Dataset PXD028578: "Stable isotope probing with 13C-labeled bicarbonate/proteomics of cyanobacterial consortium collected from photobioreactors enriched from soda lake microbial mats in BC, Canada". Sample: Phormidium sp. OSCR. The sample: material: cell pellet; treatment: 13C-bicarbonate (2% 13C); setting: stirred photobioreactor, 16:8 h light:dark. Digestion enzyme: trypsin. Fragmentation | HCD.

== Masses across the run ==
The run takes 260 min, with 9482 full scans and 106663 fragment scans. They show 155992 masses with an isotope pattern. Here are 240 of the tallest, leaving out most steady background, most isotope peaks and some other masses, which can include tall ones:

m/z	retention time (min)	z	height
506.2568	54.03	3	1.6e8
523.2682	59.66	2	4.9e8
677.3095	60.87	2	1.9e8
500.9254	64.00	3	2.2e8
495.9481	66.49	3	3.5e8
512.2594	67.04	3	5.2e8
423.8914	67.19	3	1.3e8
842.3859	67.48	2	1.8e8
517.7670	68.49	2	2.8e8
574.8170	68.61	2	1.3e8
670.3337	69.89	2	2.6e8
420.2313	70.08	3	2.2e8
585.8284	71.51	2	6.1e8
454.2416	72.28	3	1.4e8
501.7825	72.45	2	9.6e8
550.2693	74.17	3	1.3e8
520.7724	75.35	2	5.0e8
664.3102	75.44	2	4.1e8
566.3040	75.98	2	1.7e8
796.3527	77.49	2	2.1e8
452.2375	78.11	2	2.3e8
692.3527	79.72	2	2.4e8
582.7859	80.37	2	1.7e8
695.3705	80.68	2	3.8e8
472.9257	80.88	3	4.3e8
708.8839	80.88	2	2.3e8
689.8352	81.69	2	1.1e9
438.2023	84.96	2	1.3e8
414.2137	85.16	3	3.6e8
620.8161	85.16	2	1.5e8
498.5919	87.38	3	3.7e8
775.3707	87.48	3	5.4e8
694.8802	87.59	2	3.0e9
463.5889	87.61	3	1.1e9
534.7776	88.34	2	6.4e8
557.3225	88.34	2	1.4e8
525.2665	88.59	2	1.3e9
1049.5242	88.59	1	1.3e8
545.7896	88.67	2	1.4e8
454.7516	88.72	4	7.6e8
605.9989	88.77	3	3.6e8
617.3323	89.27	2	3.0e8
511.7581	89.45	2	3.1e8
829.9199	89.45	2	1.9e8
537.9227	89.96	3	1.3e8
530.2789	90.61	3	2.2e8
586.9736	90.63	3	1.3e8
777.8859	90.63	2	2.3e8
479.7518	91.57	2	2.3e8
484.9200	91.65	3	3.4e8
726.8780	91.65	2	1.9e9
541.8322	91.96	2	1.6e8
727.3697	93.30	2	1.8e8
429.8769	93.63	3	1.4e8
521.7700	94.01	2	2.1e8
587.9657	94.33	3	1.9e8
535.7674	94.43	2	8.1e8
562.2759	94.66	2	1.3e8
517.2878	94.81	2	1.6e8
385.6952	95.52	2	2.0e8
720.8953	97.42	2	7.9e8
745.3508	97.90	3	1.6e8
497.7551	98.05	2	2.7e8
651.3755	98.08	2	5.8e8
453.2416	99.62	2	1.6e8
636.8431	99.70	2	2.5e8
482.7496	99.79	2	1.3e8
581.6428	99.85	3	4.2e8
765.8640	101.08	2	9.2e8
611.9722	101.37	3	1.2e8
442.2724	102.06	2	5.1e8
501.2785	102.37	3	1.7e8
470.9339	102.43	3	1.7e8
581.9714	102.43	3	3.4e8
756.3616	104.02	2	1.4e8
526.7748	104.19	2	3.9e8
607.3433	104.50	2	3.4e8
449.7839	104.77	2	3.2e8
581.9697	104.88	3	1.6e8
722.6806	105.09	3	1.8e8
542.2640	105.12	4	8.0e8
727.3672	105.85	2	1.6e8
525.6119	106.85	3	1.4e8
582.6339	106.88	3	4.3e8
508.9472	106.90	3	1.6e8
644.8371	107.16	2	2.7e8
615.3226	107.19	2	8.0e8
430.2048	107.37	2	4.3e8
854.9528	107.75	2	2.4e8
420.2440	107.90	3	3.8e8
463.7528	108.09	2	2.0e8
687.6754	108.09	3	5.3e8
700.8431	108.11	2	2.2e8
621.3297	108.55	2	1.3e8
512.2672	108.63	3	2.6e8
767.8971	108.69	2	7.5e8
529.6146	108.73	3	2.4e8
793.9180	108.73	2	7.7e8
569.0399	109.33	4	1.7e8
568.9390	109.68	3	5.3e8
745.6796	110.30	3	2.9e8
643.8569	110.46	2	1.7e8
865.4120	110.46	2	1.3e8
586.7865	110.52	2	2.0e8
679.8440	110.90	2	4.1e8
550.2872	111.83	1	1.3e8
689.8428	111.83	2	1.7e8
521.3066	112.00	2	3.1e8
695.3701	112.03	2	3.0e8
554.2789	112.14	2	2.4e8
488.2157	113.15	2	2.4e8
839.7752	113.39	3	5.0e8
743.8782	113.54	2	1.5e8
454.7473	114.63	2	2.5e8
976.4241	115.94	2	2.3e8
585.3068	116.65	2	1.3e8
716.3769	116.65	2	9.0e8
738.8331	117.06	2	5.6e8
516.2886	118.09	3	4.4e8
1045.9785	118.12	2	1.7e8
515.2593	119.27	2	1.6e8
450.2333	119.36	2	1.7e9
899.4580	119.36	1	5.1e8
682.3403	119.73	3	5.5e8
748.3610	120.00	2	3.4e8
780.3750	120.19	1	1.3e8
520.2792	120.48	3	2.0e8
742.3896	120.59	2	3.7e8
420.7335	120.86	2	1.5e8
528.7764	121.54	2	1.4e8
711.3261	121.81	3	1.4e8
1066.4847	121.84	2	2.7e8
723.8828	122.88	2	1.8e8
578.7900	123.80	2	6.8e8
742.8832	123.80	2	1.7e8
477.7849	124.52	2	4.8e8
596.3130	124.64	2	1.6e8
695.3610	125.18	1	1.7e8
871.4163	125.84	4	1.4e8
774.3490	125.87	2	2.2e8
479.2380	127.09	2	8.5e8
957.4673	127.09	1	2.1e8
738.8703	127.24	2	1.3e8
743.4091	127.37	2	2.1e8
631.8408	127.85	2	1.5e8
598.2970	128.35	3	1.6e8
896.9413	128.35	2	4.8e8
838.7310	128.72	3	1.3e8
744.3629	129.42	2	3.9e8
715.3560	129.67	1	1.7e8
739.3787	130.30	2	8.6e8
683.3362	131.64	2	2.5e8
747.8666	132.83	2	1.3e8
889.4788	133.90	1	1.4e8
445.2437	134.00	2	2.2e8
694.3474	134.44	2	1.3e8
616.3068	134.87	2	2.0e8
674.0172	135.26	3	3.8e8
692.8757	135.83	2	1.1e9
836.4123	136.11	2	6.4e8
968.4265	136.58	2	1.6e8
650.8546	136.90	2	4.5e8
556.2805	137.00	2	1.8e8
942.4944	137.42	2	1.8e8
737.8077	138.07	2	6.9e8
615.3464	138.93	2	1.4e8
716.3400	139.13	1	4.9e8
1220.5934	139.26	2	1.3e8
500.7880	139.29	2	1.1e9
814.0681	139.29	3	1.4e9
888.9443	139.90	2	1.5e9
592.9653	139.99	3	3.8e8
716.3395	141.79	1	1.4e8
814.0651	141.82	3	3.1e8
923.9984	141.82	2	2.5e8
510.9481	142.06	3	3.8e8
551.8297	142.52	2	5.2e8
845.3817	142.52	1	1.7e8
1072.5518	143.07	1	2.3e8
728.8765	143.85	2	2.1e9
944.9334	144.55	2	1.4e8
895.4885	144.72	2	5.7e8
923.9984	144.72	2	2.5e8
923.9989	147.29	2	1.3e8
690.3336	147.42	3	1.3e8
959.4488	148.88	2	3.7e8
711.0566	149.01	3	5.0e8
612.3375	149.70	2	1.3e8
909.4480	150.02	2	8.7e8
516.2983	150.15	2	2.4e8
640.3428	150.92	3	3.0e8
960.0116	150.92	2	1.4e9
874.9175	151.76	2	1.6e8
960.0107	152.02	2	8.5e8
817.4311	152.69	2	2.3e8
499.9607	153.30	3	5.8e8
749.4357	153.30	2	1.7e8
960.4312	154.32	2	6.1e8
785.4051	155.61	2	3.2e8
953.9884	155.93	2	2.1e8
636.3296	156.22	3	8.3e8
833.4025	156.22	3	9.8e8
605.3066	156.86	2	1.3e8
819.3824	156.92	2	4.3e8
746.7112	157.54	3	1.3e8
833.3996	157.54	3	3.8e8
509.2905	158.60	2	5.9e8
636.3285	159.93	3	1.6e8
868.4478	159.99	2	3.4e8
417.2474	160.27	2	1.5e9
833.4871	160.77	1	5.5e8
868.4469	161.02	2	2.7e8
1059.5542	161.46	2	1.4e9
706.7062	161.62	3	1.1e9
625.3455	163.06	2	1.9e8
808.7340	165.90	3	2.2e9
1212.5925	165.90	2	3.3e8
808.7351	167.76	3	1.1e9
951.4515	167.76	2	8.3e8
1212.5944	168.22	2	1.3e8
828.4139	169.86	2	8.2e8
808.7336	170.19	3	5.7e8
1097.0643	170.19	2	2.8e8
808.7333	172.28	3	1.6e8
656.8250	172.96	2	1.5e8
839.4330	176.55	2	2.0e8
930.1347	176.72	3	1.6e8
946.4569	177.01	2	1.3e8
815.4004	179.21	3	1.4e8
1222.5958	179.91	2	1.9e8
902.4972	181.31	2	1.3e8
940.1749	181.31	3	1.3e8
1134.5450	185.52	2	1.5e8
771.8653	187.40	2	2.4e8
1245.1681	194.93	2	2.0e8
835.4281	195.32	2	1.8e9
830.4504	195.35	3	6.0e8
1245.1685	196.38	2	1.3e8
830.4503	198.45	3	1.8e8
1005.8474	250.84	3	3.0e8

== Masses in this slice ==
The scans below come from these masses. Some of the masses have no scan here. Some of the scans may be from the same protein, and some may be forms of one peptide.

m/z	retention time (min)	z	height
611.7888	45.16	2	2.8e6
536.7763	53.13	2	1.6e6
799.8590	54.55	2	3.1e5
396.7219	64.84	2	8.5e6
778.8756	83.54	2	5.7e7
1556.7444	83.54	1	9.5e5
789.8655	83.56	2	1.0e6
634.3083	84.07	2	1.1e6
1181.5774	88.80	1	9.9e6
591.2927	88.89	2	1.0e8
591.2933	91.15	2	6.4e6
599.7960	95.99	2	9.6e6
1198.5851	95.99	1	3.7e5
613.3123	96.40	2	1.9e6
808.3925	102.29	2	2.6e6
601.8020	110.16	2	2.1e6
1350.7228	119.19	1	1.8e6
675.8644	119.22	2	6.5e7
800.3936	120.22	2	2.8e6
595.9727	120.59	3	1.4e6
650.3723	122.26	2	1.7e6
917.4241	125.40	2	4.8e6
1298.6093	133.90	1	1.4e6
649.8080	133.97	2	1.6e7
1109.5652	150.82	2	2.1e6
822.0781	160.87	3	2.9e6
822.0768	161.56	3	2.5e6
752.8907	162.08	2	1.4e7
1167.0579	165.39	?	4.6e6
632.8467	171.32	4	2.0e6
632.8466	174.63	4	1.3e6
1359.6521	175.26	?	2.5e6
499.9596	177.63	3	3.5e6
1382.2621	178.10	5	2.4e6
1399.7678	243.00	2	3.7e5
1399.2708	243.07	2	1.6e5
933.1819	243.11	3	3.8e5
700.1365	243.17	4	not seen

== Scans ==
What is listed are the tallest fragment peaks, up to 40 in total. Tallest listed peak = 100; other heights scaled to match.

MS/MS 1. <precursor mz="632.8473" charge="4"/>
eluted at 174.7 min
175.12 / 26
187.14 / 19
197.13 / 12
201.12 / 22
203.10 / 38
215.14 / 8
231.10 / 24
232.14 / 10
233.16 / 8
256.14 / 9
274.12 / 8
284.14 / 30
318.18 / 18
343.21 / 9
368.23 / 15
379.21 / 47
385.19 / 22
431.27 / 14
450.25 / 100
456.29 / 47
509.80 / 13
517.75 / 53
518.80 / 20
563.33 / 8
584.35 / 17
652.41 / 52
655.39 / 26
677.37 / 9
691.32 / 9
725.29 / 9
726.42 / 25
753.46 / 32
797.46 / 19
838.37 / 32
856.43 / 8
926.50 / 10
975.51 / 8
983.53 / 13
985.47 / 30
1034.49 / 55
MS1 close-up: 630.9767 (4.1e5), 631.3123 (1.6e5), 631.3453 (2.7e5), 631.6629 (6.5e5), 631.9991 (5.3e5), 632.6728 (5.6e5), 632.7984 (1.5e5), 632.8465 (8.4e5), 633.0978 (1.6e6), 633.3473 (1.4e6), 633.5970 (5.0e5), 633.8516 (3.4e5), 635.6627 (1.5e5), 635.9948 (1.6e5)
Peptide candidates:
* GLFLIDKDGVIQHSTINNLAFGR (90%)
What each peak is:
450.25 → y4
379.21 → y3
175.12 → y1
318.18 → b3
431.27 → b4
983.53 → b18 2+
926.50 → b17 2+
232.14 → y2
677.37 → y6
563.33 → y5

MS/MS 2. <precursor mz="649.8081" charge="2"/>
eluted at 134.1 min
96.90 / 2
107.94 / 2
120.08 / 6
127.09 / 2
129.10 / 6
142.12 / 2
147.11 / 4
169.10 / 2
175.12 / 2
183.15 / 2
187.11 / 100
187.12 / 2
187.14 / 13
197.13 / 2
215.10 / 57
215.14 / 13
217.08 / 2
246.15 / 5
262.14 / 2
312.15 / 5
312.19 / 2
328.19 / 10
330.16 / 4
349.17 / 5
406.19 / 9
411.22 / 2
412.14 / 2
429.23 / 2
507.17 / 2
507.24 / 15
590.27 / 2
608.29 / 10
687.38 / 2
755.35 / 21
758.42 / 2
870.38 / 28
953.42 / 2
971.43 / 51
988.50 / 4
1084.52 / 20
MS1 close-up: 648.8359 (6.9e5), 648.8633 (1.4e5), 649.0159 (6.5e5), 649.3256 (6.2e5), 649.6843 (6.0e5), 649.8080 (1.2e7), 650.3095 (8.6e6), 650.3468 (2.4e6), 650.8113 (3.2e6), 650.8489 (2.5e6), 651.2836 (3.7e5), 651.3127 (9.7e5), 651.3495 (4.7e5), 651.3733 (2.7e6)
Peptide candidates:
* DVITDFTTGSDK (99%)
What each peak is:
187.11 → a2
215.10 → b2
971.43 → y9
870.38 → y8
755.35 → y7
1084.52 → y10
507.24 → y5
187.14 → internal-IT-CO
215.14 → internal-IT
608.29 → y6
328.19 → b3
406.19 → y4
129.10 → y1-H2O
120.08 → immonium F
349.17 → y3
312.15 → internal-ITD-H2O
330.16 → internal-ITD
147.11 → y1
953.42 → y9-H2O
197.13 → internal-IT-H2O
262.14 → y2
429.23 → b4
217.08 → internal-TD
411.22 → b4-H2O
590.27 → y6-H2O

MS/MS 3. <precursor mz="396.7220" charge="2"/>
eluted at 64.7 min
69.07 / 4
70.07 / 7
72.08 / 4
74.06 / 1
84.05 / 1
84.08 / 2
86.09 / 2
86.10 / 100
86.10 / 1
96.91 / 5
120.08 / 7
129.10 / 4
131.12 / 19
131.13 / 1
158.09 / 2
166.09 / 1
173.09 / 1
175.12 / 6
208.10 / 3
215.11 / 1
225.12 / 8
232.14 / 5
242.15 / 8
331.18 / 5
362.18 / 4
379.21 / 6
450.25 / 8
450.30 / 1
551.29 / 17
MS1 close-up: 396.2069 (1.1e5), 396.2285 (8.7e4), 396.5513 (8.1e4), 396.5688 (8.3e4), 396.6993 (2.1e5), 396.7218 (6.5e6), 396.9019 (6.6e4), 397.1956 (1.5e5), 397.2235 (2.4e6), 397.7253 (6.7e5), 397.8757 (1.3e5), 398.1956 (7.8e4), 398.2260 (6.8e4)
Peptide candidates:
* IQTAFGR (99%)
What each peak is:
86.10 → immonium L/I
551.29 → y5
242.15 → b2
450.25 → y4
225.12 → b2-NH3
120.08 → immonium F
379.21 → y3
175.12 → y1
331.18 → y6-H2O 2+
232.14 → y2
362.18 → y3-NH3
158.09 → y1-NH3
84.05 → immonium Q-NH3
74.06 → immonium T
173.09 → internal-TA
215.11 → y2-NH3

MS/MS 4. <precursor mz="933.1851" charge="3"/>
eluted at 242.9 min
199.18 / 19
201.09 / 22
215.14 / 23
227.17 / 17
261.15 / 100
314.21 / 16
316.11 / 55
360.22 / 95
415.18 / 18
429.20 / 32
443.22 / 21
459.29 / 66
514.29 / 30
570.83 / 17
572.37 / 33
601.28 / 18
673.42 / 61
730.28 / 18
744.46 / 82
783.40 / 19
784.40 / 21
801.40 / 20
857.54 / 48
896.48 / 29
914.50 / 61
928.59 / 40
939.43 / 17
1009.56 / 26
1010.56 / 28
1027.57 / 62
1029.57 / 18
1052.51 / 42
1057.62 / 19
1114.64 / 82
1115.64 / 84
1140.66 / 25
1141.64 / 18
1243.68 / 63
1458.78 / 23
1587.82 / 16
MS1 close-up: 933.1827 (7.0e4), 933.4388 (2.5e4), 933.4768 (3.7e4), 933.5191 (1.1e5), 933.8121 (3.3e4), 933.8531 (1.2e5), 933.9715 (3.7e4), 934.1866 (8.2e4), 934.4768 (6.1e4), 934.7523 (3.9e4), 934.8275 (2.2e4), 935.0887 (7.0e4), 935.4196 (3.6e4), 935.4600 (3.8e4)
Peptide candidates:
* VSQQSASLLIIAEDVEGEALATLVVNK (90%)
What each peak is:
261.15 → y2
360.22 → y3
1115.64 → y11 iso1
744.46 → y7
1114.64 → y11
459.29 → y4
1243.68 → y12
1027.57 → b10
673.42 → y6
316.11 → internal-AED
857.54 → y8
928.59 → y9
572.37 → y5
429.20 → internal-IAED
896.48 → b9-H2O
1010.56 → b10-H2O iso1
1009.56 → b10-H2O
1140.66 → b11
215.14 → internal-TL
201.09 → internal-AE
443.22 → b4
801.40 → b8
783.40 → b8-H2O
1057.62 → y10
199.18 → internal-LL-CO
415.18 → internal-AEDV
227.17 → internal-LL
314.21 → internal-SLL

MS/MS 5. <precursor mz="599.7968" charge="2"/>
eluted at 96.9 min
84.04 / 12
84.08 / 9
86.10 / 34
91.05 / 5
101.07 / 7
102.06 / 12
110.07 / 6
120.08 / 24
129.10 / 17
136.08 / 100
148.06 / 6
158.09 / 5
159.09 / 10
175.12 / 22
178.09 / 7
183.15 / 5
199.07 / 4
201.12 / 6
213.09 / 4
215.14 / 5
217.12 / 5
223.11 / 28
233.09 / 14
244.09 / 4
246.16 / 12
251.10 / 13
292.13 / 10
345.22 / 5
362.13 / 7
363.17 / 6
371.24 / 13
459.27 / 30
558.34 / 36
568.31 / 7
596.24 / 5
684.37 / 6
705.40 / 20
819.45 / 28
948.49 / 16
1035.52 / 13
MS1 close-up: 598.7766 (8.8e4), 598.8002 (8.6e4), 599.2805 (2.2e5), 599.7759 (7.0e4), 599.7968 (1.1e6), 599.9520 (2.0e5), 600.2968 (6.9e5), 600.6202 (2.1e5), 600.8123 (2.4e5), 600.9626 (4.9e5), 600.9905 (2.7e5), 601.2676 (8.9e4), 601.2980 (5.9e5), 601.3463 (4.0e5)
Peptide candidates:
* YSENFVNVAR (99%)
What each peak is:
136.08 → immonium Y
558.34 → y5
459.27 → y4
223.11 → a2
819.45 → y7
120.08 → immonium F
175.12 → y1
705.40 → y6
948.49 → y8
233.09 → b2-H2O
251.10 → b2
1035.52 → y9
102.06 → immonium E
246.16 → y2
84.04 → immonium E-H2O
362.13 → b3-H2O
158.09 → y1-NH3
345.22 → y3
244.09 → internal-EN

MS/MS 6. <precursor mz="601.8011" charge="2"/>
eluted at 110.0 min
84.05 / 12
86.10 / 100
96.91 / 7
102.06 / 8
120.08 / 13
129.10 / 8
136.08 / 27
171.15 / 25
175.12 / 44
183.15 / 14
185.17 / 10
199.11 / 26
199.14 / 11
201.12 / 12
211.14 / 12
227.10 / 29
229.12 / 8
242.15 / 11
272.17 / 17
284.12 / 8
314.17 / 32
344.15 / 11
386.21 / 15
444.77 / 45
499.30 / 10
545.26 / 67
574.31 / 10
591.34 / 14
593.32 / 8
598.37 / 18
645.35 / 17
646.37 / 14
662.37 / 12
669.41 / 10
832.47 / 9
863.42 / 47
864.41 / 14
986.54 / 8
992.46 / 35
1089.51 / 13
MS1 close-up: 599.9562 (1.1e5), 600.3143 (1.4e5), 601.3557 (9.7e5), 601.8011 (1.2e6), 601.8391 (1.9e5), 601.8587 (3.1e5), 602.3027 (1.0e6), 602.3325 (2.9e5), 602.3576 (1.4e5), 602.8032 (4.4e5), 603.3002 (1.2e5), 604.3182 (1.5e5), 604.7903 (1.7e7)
Peptide candidates:
* IPEGC(+57.02)FLNPR (99%)
What each peak is:
86.10 → immonium L/I
545.26 → y9 2+
863.42 → y7
175.12 → y1
992.46 → y8
227.10 → internal-PE
199.11 → internal-PE-CO
272.17 → y2
386.21 → y3
646.37 → y5
183.15 → a2
120.08 → immonium F
1089.51 → y9
84.05 → immonium E-H2O
211.14 → b2
499.30 → y4
102.06 → immonium E
284.12 → internal-PEG

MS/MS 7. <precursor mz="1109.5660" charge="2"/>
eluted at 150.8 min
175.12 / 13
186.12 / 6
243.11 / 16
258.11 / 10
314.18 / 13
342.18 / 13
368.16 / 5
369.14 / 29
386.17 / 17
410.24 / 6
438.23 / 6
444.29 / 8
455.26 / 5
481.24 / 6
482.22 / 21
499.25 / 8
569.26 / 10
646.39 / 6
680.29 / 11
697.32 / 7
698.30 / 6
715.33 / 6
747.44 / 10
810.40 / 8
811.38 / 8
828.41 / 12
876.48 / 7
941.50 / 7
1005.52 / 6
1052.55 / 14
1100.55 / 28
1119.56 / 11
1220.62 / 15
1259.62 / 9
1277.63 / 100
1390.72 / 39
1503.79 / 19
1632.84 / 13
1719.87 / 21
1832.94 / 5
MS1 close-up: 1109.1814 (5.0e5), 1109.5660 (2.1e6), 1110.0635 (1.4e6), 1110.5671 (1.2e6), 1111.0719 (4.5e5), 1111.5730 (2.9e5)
Peptide candidates: no peptide assigned

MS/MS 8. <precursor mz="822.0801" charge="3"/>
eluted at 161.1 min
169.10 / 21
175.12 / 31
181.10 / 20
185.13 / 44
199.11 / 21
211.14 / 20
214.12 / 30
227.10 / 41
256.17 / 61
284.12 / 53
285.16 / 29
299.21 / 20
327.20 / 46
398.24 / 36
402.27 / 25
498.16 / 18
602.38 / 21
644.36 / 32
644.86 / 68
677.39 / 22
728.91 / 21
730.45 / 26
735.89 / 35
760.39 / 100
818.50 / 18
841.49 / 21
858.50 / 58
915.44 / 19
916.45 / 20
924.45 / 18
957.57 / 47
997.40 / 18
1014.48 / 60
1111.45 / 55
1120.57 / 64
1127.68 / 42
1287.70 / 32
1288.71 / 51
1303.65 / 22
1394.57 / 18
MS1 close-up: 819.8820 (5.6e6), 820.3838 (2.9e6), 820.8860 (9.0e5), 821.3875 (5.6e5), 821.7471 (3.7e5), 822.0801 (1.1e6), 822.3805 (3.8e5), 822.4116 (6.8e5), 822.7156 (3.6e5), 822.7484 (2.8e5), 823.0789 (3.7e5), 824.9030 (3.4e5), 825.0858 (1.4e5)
Peptide candidates:
* KDETGSESYNPEGLVQQTVAAIK (90%)
What each peak is:
256.17 → internal-AAI
858.50 → y8
1111.45 → b10
284.12 → internal-PEG
957.57 → y9
1127.68 → y11
227.10 → b2-NH3
398.24 → internal-GLVQ
730.45 → y7
402.27 → y4
677.39 → y13 2+
602.38 → y6
841.49 → y8-NH3
997.40 → b9
1394.57 → b13

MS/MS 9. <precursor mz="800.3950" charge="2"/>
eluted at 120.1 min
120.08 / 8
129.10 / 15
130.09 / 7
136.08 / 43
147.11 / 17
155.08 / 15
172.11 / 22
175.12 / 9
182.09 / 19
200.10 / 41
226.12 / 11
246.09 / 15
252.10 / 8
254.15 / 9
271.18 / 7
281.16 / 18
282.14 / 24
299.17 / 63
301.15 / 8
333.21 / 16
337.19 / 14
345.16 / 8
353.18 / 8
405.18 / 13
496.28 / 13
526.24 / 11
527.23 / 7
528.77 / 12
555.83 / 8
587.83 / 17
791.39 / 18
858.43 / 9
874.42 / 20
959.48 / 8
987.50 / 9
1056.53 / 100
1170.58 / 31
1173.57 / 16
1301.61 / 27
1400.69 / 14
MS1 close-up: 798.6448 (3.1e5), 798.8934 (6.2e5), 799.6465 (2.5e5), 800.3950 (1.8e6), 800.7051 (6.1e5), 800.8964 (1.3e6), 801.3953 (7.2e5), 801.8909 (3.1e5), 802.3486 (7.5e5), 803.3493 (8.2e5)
Peptide candidates:
* QAVMNPTNTFYSVK (99%)
What each peak is:
1056.53 → y9
299.17 → b3
136.08 → immonium Y
200.10 → b2
1170.58 → y10
1301.61 → y11
282.14 → b3-NH3
172.11 → a2
182.09 → b2-H2O
281.16 → b3-H2O
791.39 → precursor-H2O 2+
147.11 → y1
333.21 → y3
246.09 → internal-MN
129.10 → y1-H2O
1400.69 → y12
496.28 → y4
528.77 → y9 2+
526.24 → b5-H2O
858.43 → y7
345.16 → internal-VMN
120.08 → immonium F
959.48 → y8
130.09 → y1-NH3
271.18 → a3
527.23 → b5-NH3

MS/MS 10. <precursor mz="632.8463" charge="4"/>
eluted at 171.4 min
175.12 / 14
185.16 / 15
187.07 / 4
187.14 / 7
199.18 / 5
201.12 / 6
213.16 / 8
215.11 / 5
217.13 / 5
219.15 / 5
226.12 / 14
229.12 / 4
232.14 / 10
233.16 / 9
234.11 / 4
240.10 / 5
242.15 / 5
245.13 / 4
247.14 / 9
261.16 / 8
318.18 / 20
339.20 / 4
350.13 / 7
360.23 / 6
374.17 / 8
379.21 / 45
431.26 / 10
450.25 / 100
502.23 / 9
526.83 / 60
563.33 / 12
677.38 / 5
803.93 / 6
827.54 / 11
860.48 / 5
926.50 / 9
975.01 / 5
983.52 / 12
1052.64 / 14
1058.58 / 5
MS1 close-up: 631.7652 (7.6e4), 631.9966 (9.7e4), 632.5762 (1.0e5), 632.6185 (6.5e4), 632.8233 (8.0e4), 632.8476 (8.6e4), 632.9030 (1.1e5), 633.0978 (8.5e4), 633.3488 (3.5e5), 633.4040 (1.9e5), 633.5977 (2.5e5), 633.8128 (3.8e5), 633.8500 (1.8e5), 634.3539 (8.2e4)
The same precursor as scan 1, but 3 min earlier. Shared peaks include scan 1's b4, b17 2+, b18 2+, y1, y2, y3, y4 and y5.
Peptide candidates:
* GLFLIDKDGVIQHSTINNLAFGR (90%)
What each peak is:
450.25 → y4
379.21 → y3
318.18 → b3
185.16 → internal-VI-CO
175.12 → y1
983.52 → b18 2+
563.33 → y5
431.26 → b4
232.14 → y2
926.50 → b17 2+
233.16 → internal-LF-CO
261.16 → internal-LF
213.16 → internal-VI
803.93 → b15-H2O 2+
201.12 → internal-ID-CO
242.15 → internal-IQ
215.11 → y2-NH3
1058.58 → b10
975.01 → b18-NH3 2+
860.48 → b16-H2O 2+
229.12 → internal-ID

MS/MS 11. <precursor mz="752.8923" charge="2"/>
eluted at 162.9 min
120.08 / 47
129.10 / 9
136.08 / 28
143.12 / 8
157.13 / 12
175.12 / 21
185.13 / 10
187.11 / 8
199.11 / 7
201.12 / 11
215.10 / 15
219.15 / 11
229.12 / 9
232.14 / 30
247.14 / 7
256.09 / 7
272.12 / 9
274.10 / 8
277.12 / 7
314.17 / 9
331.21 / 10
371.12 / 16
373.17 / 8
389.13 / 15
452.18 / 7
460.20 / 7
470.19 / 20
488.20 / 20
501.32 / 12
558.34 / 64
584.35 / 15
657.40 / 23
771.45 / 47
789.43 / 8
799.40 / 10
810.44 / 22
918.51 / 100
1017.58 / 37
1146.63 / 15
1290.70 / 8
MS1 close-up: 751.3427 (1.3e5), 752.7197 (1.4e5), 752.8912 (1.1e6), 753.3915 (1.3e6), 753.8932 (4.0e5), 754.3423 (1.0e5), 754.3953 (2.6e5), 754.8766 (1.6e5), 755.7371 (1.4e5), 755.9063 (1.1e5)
Peptide candidates: none found

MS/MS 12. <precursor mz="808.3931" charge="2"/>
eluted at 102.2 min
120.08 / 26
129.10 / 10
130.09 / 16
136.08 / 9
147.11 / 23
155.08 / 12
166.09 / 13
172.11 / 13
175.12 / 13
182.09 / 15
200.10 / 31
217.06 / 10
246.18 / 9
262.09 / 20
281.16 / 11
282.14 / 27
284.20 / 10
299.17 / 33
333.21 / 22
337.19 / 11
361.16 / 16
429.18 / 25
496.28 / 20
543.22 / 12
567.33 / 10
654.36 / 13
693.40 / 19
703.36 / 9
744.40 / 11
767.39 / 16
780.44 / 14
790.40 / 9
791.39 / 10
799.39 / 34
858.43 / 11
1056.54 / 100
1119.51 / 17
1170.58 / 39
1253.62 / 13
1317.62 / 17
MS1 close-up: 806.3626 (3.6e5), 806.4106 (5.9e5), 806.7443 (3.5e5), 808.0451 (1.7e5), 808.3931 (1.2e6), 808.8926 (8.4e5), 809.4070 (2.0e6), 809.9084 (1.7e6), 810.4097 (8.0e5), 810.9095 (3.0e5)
Compared with scan 9, this peptide measures about 16.00 Da heavier. Shared peaks include scan 9's b2, b3, y1, y3, y4, y7, y9 and y10. Shifted by that mass: that scan's y11 to 1317.62.
Peptide candidates:
* QAVM(+15.99)NPTNTFYSVK (99%)
What each peak is:
1056.54 → y9
1170.58 → y10
799.39 → precursor-H2O 2+
299.17 → b3
200.10 → b2
282.14 → b3-NH3
120.08 → immonium F
429.18 → b4-NH3
147.11 → y1
333.21 → y3
262.09 → internal-M(+15.99)N
496.28 → y4
1317.62 → y11
361.16 → internal-VM(+15.99)N
130.09 → y1-NH3
182.09 → b2-H2O
172.11 → a2
1253.62 → y11-CH4SO
543.22 → b5-NH3
281.16 → b3-H2O
858.43 → y7
744.40 → y6
129.10 → y1-H2O
136.08 → immonium Y
246.18 → y2

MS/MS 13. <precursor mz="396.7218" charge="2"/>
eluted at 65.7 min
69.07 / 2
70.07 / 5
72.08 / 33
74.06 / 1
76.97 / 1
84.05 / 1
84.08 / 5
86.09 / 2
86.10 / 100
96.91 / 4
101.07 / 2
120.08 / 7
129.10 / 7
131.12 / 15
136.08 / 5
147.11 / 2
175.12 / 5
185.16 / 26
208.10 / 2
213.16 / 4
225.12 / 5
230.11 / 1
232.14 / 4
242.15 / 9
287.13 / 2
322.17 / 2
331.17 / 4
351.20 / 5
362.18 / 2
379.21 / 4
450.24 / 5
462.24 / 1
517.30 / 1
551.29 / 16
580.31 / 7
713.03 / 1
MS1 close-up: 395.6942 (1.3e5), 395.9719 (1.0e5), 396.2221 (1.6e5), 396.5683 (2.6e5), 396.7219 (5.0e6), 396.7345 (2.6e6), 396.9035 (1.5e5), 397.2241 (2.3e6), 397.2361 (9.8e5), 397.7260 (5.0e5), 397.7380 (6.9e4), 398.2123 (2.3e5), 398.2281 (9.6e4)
The same precursor as scan 3. Shared peaks include scan 3's b2, y1, y2, y3, y4 and y5.
Peptide candidates:
* IQTAFGR (99%)
What each peak is:
86.10 → immonium L/I
551.29 → y5
242.15 → b2
120.08 → immonium F
175.12 → y1
225.12 → b2-NH3
450.24 → y4
379.21 → y3
331.17 → y6-H2O 2+
232.14 → y2
101.07 → immonium Q
362.18 → y3-NH3
74.06 → immonium T
230.11 → internal-QT
84.05 → immonium Q-NH3

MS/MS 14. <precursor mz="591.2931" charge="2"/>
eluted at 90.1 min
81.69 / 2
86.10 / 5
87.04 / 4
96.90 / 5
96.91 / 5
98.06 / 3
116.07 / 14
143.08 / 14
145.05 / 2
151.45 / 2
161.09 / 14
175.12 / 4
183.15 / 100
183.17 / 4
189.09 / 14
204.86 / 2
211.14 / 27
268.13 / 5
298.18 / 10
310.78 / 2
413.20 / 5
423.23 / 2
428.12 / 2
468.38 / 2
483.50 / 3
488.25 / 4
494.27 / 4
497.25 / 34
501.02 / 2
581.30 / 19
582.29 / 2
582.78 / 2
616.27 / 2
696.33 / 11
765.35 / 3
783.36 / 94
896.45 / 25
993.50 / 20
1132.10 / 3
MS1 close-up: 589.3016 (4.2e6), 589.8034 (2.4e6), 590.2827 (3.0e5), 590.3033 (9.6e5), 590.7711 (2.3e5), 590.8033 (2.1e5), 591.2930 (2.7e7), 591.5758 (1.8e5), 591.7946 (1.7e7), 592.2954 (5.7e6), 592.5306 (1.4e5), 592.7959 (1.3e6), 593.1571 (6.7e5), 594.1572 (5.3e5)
Peptide candidates:
* STPISDSAFTR (99%)
What each peak is:
183.15 → internal-PI-CO
783.36 → y7
497.25 → y9 2+
211.14 → internal-PI
896.45 → y8
993.50 → y9
581.30 → y5
189.09 → b2
161.09 → a2
696.33 → y6
298.18 → internal-PIS
413.20 → internal-PISD
268.13 → b3-H2O
86.10 → immonium L/I
175.12 → y1
488.25 → y9-H2O 2+
494.27 → y4
765.35 → y7-H2O
423.23 → y3
582.78 → precursor-NH3 2+

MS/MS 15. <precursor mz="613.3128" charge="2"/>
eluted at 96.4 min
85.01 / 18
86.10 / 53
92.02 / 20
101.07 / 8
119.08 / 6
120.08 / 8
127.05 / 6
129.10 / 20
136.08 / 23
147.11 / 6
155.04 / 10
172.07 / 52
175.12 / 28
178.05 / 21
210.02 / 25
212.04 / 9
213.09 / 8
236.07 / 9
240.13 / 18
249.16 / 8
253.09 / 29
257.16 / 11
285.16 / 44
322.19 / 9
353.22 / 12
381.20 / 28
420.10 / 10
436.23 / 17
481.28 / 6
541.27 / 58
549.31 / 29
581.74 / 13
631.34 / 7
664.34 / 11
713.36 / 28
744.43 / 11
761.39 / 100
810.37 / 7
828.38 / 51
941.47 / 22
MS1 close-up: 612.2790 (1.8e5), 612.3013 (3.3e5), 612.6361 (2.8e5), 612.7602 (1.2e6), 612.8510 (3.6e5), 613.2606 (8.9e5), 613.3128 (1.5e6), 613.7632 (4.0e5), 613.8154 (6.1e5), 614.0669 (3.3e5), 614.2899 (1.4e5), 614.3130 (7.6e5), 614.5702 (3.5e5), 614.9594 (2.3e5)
Peptide candidates:
* GNLLDTAPGPDR (99%)
What each peak is:
541.27 → y5
86.10 → immonium L/I
172.07 → b2
828.38 → y8
285.16 → b3
713.36 → y7
175.12 → y1
941.47 → y9
257.16 → a3
155.04 → b2-NH3
213.09 → internal-PD
810.37 → y8-H2O

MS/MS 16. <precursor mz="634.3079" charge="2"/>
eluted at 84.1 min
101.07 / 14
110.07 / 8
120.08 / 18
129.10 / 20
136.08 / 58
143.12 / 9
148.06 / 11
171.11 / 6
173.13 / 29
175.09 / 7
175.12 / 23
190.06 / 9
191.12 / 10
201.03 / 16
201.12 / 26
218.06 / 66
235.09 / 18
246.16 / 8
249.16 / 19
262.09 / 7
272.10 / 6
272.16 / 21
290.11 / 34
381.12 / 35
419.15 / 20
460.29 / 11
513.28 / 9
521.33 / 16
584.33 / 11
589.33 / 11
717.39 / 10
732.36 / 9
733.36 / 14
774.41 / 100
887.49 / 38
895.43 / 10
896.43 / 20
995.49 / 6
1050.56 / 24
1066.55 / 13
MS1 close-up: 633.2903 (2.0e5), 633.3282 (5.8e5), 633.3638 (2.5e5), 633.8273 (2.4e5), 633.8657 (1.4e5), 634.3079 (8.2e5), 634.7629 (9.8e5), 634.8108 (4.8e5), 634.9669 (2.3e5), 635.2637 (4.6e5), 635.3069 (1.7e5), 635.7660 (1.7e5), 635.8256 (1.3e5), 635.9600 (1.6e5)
Peptide candidates:
* GC(+57.02)YIGQETIAR (99%)
What each peak is:
774.41 → y7
218.06 → b2
136.08 → immonium Y
887.49 → y8
381.12 → b3
1050.56 → y9
175.12 → y1
101.07 → immonium Q
460.29 → y4
589.33 → y5
717.39 → y6
143.12 → internal-IG-CO
190.06 → a2
246.16 → y2
171.11 → internal-IG

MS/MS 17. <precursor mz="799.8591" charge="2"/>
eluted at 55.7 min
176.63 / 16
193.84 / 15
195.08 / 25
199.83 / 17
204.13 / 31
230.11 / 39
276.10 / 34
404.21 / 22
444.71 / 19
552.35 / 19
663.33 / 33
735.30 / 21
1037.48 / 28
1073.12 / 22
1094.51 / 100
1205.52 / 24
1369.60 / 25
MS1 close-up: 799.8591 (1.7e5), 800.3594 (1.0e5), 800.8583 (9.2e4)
Peptide candidates:
* TQM(+15.99)QGPNYASTAEGK (90%)
What each peak is:
1094.51 → y11
230.11 → b2
276.10 → internal-QM(+15.99)
663.33 → y7
204.13 → y2
1037.48 → y10
1369.60 → y13
404.21 → y4

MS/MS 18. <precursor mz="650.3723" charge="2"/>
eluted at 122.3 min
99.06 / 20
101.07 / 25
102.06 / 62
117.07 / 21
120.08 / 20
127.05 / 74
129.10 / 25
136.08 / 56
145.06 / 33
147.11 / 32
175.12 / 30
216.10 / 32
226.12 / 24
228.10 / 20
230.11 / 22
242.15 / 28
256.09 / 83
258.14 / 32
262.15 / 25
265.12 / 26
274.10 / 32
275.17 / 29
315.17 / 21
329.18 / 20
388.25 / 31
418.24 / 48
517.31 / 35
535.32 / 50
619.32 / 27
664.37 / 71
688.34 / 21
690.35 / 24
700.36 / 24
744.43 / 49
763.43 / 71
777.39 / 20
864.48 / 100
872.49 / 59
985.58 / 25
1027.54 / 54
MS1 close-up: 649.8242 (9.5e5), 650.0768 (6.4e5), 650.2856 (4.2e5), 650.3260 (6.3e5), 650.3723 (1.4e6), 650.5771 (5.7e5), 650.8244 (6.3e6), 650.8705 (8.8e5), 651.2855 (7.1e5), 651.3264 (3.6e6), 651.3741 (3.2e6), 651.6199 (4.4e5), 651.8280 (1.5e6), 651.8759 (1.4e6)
Peptide candidates:
* VSGALQNLVGVSR (99%)
What each peak is:
872.49 → y8
744.43 → y7
418.24 → y4
517.31 → y5
216.10 → internal-SGA
175.12 → y1
242.15 → internal-GAL
262.15 → y2
985.58 → y9
101.07 → immonium Q
226.12 → b3-H2O
315.17 → b4
329.18 → internal-SGAL
Probably co-isolated: GSEYTVEFLQK (2+), giving b2 145.06, y1 147.11, b3 274.10, y2 275.17, y3 388.25, y4 535.32, y5 664.37, y6 763.43, y7 864.48, y8 1027.54

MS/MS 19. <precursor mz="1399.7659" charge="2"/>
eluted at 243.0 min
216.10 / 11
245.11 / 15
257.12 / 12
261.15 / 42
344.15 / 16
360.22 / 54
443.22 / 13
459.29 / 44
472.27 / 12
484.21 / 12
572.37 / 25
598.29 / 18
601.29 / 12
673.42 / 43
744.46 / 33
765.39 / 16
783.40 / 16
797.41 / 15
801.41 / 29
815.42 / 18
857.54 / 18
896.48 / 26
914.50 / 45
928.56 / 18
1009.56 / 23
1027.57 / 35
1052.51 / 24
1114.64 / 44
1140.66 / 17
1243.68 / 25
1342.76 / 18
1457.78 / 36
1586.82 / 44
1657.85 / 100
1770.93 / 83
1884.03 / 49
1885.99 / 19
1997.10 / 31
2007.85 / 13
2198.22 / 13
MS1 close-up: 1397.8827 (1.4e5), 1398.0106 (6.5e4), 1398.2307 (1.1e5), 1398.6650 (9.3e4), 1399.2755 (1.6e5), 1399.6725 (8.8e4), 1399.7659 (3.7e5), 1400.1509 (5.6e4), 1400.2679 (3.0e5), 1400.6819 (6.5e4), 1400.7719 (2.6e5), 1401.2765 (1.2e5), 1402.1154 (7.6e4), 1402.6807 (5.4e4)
Peptide candidates:
* VSQQSASLLIIAEDVEGEALATLVVNK with an M+1 precursor (99%)
What each peak is:
1657.85 → y16
1770.93 → y17
360.22 → y3
1884.03 → y18
914.50 → b9
1114.64 → y11
459.29 → y4
1586.82 → y15
673.42 → y6
261.15 → y2
1457.78 → y14
1027.57 → b10
744.46 → y7
1997.10 → y19
801.41 → b8
896.48 → b9-H2O
572.37 → y5
1243.68 → y12
1009.56 → b10-H2O
1342.76 → y13
857.54 → y8
1140.66 → b11
344.15 → internal-SQQ
783.40 → b8-H2O
443.22 → b4
601.29 → b6
257.12 → internal-QQ
216.10 → internal-SQ

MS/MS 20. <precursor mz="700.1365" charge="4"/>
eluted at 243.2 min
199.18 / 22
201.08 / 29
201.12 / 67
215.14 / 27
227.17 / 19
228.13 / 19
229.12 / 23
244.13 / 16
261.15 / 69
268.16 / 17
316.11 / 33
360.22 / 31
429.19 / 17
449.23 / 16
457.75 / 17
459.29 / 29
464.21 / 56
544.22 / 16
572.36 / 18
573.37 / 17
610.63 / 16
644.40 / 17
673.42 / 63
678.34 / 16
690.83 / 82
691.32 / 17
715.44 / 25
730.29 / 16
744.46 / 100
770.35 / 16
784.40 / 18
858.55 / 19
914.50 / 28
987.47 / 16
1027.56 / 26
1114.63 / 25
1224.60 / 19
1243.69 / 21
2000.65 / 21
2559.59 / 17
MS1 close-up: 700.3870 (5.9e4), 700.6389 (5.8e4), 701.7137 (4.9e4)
Same neutral mass as scan 4, at another charge and at about the same time. Recurring here: scan 4's y2, y3, y4, y5, y6, y7, y11 and y12.
Peptide candidates:
* VSQQSASLLIIAEDVEGEALATLVVNK (90%)
What each peak is:
744.46 → y7
261.15 → y2
673.42 → y6
316.11 → internal-AED
360.22 → y3
459.29 → y4
914.50 → b9
1027.56 → b10
1114.63 → y11
1243.69 → y12
572.36 → y5
429.19 → internal-IAED
244.13 → y2-NH3

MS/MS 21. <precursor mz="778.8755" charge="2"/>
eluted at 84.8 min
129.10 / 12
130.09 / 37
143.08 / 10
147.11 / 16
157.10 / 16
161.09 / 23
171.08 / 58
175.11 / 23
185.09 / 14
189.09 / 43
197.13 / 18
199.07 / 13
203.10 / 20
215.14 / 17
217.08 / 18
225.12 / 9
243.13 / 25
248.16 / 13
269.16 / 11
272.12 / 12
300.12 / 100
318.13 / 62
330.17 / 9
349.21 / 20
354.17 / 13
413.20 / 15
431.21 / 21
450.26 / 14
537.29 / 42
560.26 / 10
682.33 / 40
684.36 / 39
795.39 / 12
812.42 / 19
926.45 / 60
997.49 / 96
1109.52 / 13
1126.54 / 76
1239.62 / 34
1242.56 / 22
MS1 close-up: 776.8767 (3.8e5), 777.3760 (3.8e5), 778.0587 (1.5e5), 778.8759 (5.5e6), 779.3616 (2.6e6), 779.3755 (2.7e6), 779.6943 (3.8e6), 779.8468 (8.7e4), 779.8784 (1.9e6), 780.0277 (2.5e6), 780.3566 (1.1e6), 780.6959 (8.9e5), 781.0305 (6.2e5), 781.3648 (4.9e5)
Peptide candidates:
* TSELEANQFSTTTK (99%)
What each peak is:
300.12 → b3-H2O
997.49 → y9
1126.54 → y10
318.13 → b3
926.45 → y8
171.08 → b2-H2O
189.09 → b2
537.29 → y5
684.36 → y6
130.09 → y1-NH3
1239.62 → y11
243.13 → internal-EL
161.09 → a2
175.11 → internal-TT-CO
431.21 → b4
203.10 → internal-TT
349.21 → y3
812.42 → y7
217.08 → internal-SE
215.14 → internal-EL-CO
147.11 → y1
413.20 → b4-H2O
450.26 → y4
185.09 → internal-TT-H2O
248.16 → y2
1109.52 → y10-NH3
199.07 → internal-SE-H2O
129.10 → y1-H2O
795.39 → y7-NH3
560.26 → b5
330.17 → internal-SEL
225.12 → internal-EL-H2O

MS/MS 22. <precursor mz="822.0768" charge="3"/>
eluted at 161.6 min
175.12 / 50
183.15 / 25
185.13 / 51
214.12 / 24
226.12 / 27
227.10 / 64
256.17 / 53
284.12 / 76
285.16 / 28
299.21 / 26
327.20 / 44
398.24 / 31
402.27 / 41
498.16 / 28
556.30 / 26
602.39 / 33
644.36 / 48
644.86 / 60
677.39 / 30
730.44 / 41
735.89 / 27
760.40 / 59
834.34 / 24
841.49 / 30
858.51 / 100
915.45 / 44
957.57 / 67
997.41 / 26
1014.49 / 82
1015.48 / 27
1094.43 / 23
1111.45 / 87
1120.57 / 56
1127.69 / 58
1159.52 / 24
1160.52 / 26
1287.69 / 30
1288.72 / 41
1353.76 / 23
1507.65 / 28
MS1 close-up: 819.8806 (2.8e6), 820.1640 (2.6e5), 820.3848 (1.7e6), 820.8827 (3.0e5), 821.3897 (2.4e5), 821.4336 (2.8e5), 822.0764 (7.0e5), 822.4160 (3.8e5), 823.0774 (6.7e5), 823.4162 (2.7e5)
Same precursor as scan 8. The peaks in common include scan 8's b10, y4, y6, y7, y8, y9, y11 and y13 2+.
Peptide candidates:
* KDETGSESYNPEGLVQQTVAAIK (90%)
What each peak is:
858.51 → y8
1111.45 → b10
284.12 → internal-PEG
957.57 → y9
227.10 → b2-NH3
1127.69 → y11
256.17 → internal-AAI
185.13 → internal-AI
730.44 → y7
402.27 → y4
602.39 → y6
398.24 → internal-GLVQ
841.49 → y8-NH3
677.39 → y13 2+
1507.65 → b14
226.12 → b2-H2O
997.41 → b9
834.34 → b8
1094.43 → b10-NH3
1353.76 → y13

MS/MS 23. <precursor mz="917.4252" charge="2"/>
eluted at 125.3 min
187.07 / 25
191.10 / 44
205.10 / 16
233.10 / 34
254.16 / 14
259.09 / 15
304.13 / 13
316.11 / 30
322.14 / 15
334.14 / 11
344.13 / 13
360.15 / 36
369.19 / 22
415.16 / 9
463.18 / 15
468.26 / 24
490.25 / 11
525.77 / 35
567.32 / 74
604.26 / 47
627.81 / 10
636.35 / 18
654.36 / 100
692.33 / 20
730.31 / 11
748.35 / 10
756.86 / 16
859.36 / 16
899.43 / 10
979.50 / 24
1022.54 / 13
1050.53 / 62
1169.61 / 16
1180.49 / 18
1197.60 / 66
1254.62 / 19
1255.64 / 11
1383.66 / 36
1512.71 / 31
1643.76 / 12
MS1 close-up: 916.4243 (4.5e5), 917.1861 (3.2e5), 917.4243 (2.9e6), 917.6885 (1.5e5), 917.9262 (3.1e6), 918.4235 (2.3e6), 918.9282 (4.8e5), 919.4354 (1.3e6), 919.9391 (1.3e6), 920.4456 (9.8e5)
Peptide candidates:
* RPDVVSPGGNAFGEEMTA (99%)
What each peak is:
654.36 → b6
567.32 → b5
1197.60 → b12
1050.53 → b11
191.10 → y2
1383.66 → b14
525.77 → b11 2+
233.10 → internal-MT
1512.71 → b15
316.11 → internal-GEE
187.07 → internal-GE
468.26 → b4
979.50 → b10
369.19 → b3
692.33 → b14 2+
1254.62 → b13
1180.49 → y12
636.35 → b6-H2O
756.86 → b15 2+
205.10 → internal-FG
1169.61 → a12
463.18 → internal-FGEE
259.09 → internal-EE
322.14 → y3
254.16 → b2
304.13 → y3-H2O
1022.54 → a11
1643.76 → b16
334.14 → internal-FGE
490.25 → b10 2+
627.81 → b13 2+
748.35 → b15-NH3 2+

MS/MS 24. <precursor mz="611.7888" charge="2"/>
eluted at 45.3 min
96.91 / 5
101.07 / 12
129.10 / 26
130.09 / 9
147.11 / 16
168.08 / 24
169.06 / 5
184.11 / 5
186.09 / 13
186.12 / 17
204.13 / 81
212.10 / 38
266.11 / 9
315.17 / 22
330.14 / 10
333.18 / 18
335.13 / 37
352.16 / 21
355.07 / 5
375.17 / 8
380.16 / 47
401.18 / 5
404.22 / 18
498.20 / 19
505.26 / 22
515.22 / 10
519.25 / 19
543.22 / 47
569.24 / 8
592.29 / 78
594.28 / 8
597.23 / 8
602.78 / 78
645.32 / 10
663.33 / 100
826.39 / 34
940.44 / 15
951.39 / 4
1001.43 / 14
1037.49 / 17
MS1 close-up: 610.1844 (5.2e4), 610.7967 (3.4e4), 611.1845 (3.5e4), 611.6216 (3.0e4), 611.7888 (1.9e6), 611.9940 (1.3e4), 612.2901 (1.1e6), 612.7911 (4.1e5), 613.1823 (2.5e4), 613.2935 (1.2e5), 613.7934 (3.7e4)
Against scan 17, the neutral mass is about 376.14 Da lighter. The peaks in common include scan 17's y2, y4, y7 and y10.
Peptide candidates:
* QGPNYASTAEGK (99%)
What each peak is:
663.33 → y7
204.13 → y2
602.78 → precursor-H2O 2+
592.29 → y6
543.22 → b5-NH3
380.16 → b4-NH3
212.10 → internal-PN
826.39 → y8
129.10 → y1-H2O
168.08 → b2-H2O
505.26 → y5
315.17 → y3-H2O
519.25 → y10 2+
333.18 → y3
404.22 → y4
1037.49 → y10
186.12 → y2-H2O
147.11 → y1
940.44 → y9
1001.43 → b10-H2O
186.09 → b2
101.07 → a1
645.32 → y7-H2O
130.09 → y1-NH3
266.11 → b3-NH3
375.17 → internal-PNY
169.06 → b2-NH3
184.11 → internal-PN-CO

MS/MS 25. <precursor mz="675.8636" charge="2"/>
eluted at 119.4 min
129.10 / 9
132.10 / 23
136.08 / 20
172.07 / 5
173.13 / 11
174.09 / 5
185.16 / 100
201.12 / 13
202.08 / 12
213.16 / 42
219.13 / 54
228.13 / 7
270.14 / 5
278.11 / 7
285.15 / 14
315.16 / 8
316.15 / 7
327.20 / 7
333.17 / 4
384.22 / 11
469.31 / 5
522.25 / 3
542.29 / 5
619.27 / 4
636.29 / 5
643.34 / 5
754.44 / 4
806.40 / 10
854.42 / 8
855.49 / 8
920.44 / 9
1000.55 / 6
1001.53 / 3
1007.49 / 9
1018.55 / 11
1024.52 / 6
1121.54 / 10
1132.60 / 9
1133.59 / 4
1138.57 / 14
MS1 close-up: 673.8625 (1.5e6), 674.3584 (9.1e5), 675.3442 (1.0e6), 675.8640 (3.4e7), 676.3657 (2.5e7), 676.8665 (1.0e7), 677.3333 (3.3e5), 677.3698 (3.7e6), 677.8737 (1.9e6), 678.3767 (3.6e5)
Peptide candidates:
* VLNGLKETYNSL (99%)
What each peak is:
185.16 → a2
219.13 → y2
213.16 → b2
132.10 → y1
136.08 → immonium Y
1138.57 → y10
285.15 → internal-LNG
201.12 → y2-H2O
202.08 → internal-NS
1018.55 → b9
384.22 → b4
1121.54 → y10-NH3
1132.60 → b10
854.42 → y7
315.16 → y3-H2O
855.49 → b8
316.15 → y3-NH3
327.20 → b3
278.11 → internal-YN
228.13 → internal-LN
1000.55 → b9-H2O
1024.52 → y9
174.09 → internal-NS-CO
172.07 → internal-NG
754.44 → b7
333.17 → y3
522.25 → internal-KETY
1001.53 → b9-NH3

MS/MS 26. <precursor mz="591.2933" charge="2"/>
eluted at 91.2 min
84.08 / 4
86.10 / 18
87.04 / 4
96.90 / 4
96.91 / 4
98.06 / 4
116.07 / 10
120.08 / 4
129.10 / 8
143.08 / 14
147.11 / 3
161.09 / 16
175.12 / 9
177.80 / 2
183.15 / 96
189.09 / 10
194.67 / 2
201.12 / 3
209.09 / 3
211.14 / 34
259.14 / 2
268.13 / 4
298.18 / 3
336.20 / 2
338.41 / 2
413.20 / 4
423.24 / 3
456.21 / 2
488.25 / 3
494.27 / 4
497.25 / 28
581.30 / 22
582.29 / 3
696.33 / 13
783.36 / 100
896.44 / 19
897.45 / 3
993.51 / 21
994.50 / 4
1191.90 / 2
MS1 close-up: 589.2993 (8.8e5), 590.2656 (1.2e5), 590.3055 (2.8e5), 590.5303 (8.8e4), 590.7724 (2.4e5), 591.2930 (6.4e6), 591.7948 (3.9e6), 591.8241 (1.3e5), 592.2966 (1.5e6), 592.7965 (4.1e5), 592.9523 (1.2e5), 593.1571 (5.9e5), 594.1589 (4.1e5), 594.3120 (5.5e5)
The same precursor as scan 14. Shared peaks include scan 14's y3, y4, y5, y6, y7, y8, y9 and y9 2+.
Peptide candidates:
* STPISDSAFTR (99%)
What each peak is:
783.36 → y7
183.15 → internal-PI-CO
211.14 → internal-PI
497.25 → y9 2+
581.30 → y5
993.51 → y9
896.44 → y8
86.10 → immonium L/I
161.09 → a2
696.33 → y6
189.09 → b2
175.12 → y1
268.13 → b3-H2O
120.08 → immonium F
494.27 → y4
413.20 → internal-PISD
582.29 → precursor-H2O 2+
201.12 → internal-IS
423.24 → y3
298.18 → internal-PIS
488.25 → y9-H2O 2+
259.14 → y2-NH3

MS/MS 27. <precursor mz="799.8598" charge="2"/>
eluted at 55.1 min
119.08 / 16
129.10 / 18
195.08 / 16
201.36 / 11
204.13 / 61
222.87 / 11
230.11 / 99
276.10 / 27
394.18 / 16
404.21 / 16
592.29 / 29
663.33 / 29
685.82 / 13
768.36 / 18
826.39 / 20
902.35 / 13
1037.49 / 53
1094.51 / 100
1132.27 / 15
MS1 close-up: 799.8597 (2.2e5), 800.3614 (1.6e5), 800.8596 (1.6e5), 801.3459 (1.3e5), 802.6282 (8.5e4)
Same precursor as scan 17. Shared peaks include that scan's b2, y2, y4, y7, y10 and y11.
Peptide candidates:
* TQM(+15.99)QGPNYASTAEGK (99%)
What each peak is:
1094.51 → y11
230.11 → b2
204.13 → y2
1037.49 → y10
663.33 → y7
592.29 → y6
276.10 → internal-QM(+15.99)
826.39 → y8
129.10 → y1-H2O
404.21 → y4

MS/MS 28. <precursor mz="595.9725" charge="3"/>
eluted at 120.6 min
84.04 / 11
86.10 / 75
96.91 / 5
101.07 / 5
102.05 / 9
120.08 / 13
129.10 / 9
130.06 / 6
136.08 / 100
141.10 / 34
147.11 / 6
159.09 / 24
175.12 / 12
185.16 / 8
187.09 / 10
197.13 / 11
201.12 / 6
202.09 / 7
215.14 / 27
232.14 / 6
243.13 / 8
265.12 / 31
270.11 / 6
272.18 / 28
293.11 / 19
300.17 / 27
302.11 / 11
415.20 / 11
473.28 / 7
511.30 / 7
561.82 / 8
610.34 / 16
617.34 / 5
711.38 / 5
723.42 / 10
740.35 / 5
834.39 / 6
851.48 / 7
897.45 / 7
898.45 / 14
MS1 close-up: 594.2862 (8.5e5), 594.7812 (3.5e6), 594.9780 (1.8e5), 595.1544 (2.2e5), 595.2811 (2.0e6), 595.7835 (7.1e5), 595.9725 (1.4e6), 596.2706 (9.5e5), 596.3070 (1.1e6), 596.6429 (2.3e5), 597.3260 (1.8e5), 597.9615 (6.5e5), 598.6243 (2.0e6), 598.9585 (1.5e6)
Peptide candidates:
* ELYEETGLQLHQLGR (90%)
What each peak is:
136.08 → immonium Y
86.10 → immonium L/I
265.12 → internal-YE-CO
215.14 → a2
293.11 → internal-YE
610.34 → y5
175.12 → y1
84.04 → immonium E-H2O
723.42 → y6
102.05 → a1
561.82 → y10 2+
243.13 → b2
511.30 → y9 2+
473.28 → y4
851.48 → y7
232.14 → y2
617.34 → y11-H2O 2+
101.07 → immonium Q

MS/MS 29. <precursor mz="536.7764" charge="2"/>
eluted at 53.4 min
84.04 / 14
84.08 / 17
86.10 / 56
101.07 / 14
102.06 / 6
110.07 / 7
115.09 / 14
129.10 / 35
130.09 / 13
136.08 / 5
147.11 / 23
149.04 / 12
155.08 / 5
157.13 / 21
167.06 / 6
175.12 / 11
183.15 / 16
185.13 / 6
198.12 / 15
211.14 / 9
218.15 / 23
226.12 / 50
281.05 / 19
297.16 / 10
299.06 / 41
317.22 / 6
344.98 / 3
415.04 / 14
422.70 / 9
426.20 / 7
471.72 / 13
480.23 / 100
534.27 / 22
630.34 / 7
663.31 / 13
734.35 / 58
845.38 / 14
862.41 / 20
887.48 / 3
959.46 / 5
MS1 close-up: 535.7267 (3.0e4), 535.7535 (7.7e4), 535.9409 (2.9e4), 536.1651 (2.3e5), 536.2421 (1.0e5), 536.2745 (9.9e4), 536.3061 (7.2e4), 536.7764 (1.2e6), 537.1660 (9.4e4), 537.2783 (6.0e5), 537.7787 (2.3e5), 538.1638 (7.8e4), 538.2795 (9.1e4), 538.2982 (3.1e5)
Peptide candidates:
* IPQAEGC(+57.02)VAK (99%)
What each peak is:
480.23 → y9 2+
734.35 → y7
86.10 → immonium L/I
226.12 → internal-PQ
129.10 → y1-H2O
147.11 → y1
218.15 → y2
534.27 → y5
862.41 → y8
84.08 → immonium K-NH3
183.15 → a2
198.12 → internal-PQ-CO
84.04 → immonium E-H2O
845.38 → y8-NH3
101.07 → immonium Q
663.31 → y6
130.09 → y1-NH3
471.72 → y9-NH3 2+
297.16 → internal-PQA
422.70 → y8-H2O 2+
211.14 → b2
426.20 → internal-PQAE
102.06 → immonium E
317.22 → y3
959.46 → y9

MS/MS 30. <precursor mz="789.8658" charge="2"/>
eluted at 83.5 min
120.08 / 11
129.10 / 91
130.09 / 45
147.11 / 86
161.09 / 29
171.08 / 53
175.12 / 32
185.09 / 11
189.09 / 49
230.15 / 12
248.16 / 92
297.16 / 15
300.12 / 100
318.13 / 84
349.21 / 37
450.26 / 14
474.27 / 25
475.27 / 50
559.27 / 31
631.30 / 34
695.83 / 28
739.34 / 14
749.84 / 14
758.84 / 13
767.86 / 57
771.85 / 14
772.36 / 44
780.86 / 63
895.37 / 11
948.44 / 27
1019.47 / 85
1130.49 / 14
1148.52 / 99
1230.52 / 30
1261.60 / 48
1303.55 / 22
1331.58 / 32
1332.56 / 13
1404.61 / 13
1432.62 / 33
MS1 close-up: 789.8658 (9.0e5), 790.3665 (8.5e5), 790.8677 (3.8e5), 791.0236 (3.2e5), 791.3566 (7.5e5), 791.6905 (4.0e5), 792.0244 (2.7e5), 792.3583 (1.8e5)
Peptide candidates: unidentified

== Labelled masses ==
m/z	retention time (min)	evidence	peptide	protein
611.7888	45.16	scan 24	QGPNYASTAEGK	-
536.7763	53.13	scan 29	IPQAEGC(+57.02)VAK	-
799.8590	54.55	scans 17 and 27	TQM(+15.99)QGPNYASTAEGK	-
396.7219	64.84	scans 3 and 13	IQTAFGR	-
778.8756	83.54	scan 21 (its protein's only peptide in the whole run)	TSELEANQFSTTTK	Cyanobacterial porin (K9VPM4) (rests on one peptide)
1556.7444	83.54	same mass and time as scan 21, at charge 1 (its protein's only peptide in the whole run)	TSELEANQFSTTTK	Cyanobacterial porin (K9VPM4) (rests on one peptide)
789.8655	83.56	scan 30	unknown	-
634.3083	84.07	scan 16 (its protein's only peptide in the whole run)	GC(+57.02)YIGQETIAR	Folate-binding protein YgfZ (K9VPV4) (rests on one peptide)
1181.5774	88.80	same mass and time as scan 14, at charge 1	STPISDSAFTR	-
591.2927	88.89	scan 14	STPISDSAFTR	-
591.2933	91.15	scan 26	STPISDSAFTR	-
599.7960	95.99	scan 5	YSENFVNVAR	-
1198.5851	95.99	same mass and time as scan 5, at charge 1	YSENFVNVAR	-
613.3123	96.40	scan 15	GNLLDTAPGPDR	-
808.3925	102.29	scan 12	QAVM(+15.99)NPTNTFYSVK	-
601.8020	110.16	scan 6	IPEGC(+57.02)FLNPR	-
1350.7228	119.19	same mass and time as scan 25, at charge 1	VLNGLKETYNSL	-
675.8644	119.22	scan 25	VLNGLKETYNSL	-
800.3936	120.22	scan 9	QAVMNPTNTFYSVK	-
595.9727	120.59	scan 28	ELYEETGLQLHQLGR	-
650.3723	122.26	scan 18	VSGALQNLVGVSR	-
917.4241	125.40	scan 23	RPDVVSPGGNAFGEEMTA	-
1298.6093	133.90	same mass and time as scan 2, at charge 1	DVITDFTTGSDK	-
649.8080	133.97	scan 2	DVITDFTTGSDK	-
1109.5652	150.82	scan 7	unknown	-
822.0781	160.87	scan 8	KDETGSESYNPEGLVQQTVAAIK	-
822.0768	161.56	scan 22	KDETGSESYNPEGLVQQTVAAIK	-
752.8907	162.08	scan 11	unknown	-
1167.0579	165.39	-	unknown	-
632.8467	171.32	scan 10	GLFLIDKDGVIQHSTINNLAFGR	-
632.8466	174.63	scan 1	GLFLIDKDGVIQHSTINNLAFGR	-
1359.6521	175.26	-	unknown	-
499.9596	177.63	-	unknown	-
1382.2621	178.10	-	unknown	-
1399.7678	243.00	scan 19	VSQQSASLLIIAEDVEGEALATLVVNK with an M+1 precursor	-
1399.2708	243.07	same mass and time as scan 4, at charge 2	VSQQSASLLIIAEDVEGEALATLVVNK	-
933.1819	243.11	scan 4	VSQQSASLLIIAEDVEGEALATLVVNK	-
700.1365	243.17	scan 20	VSQQSASLLIIAEDVEGEALATLVVNK	-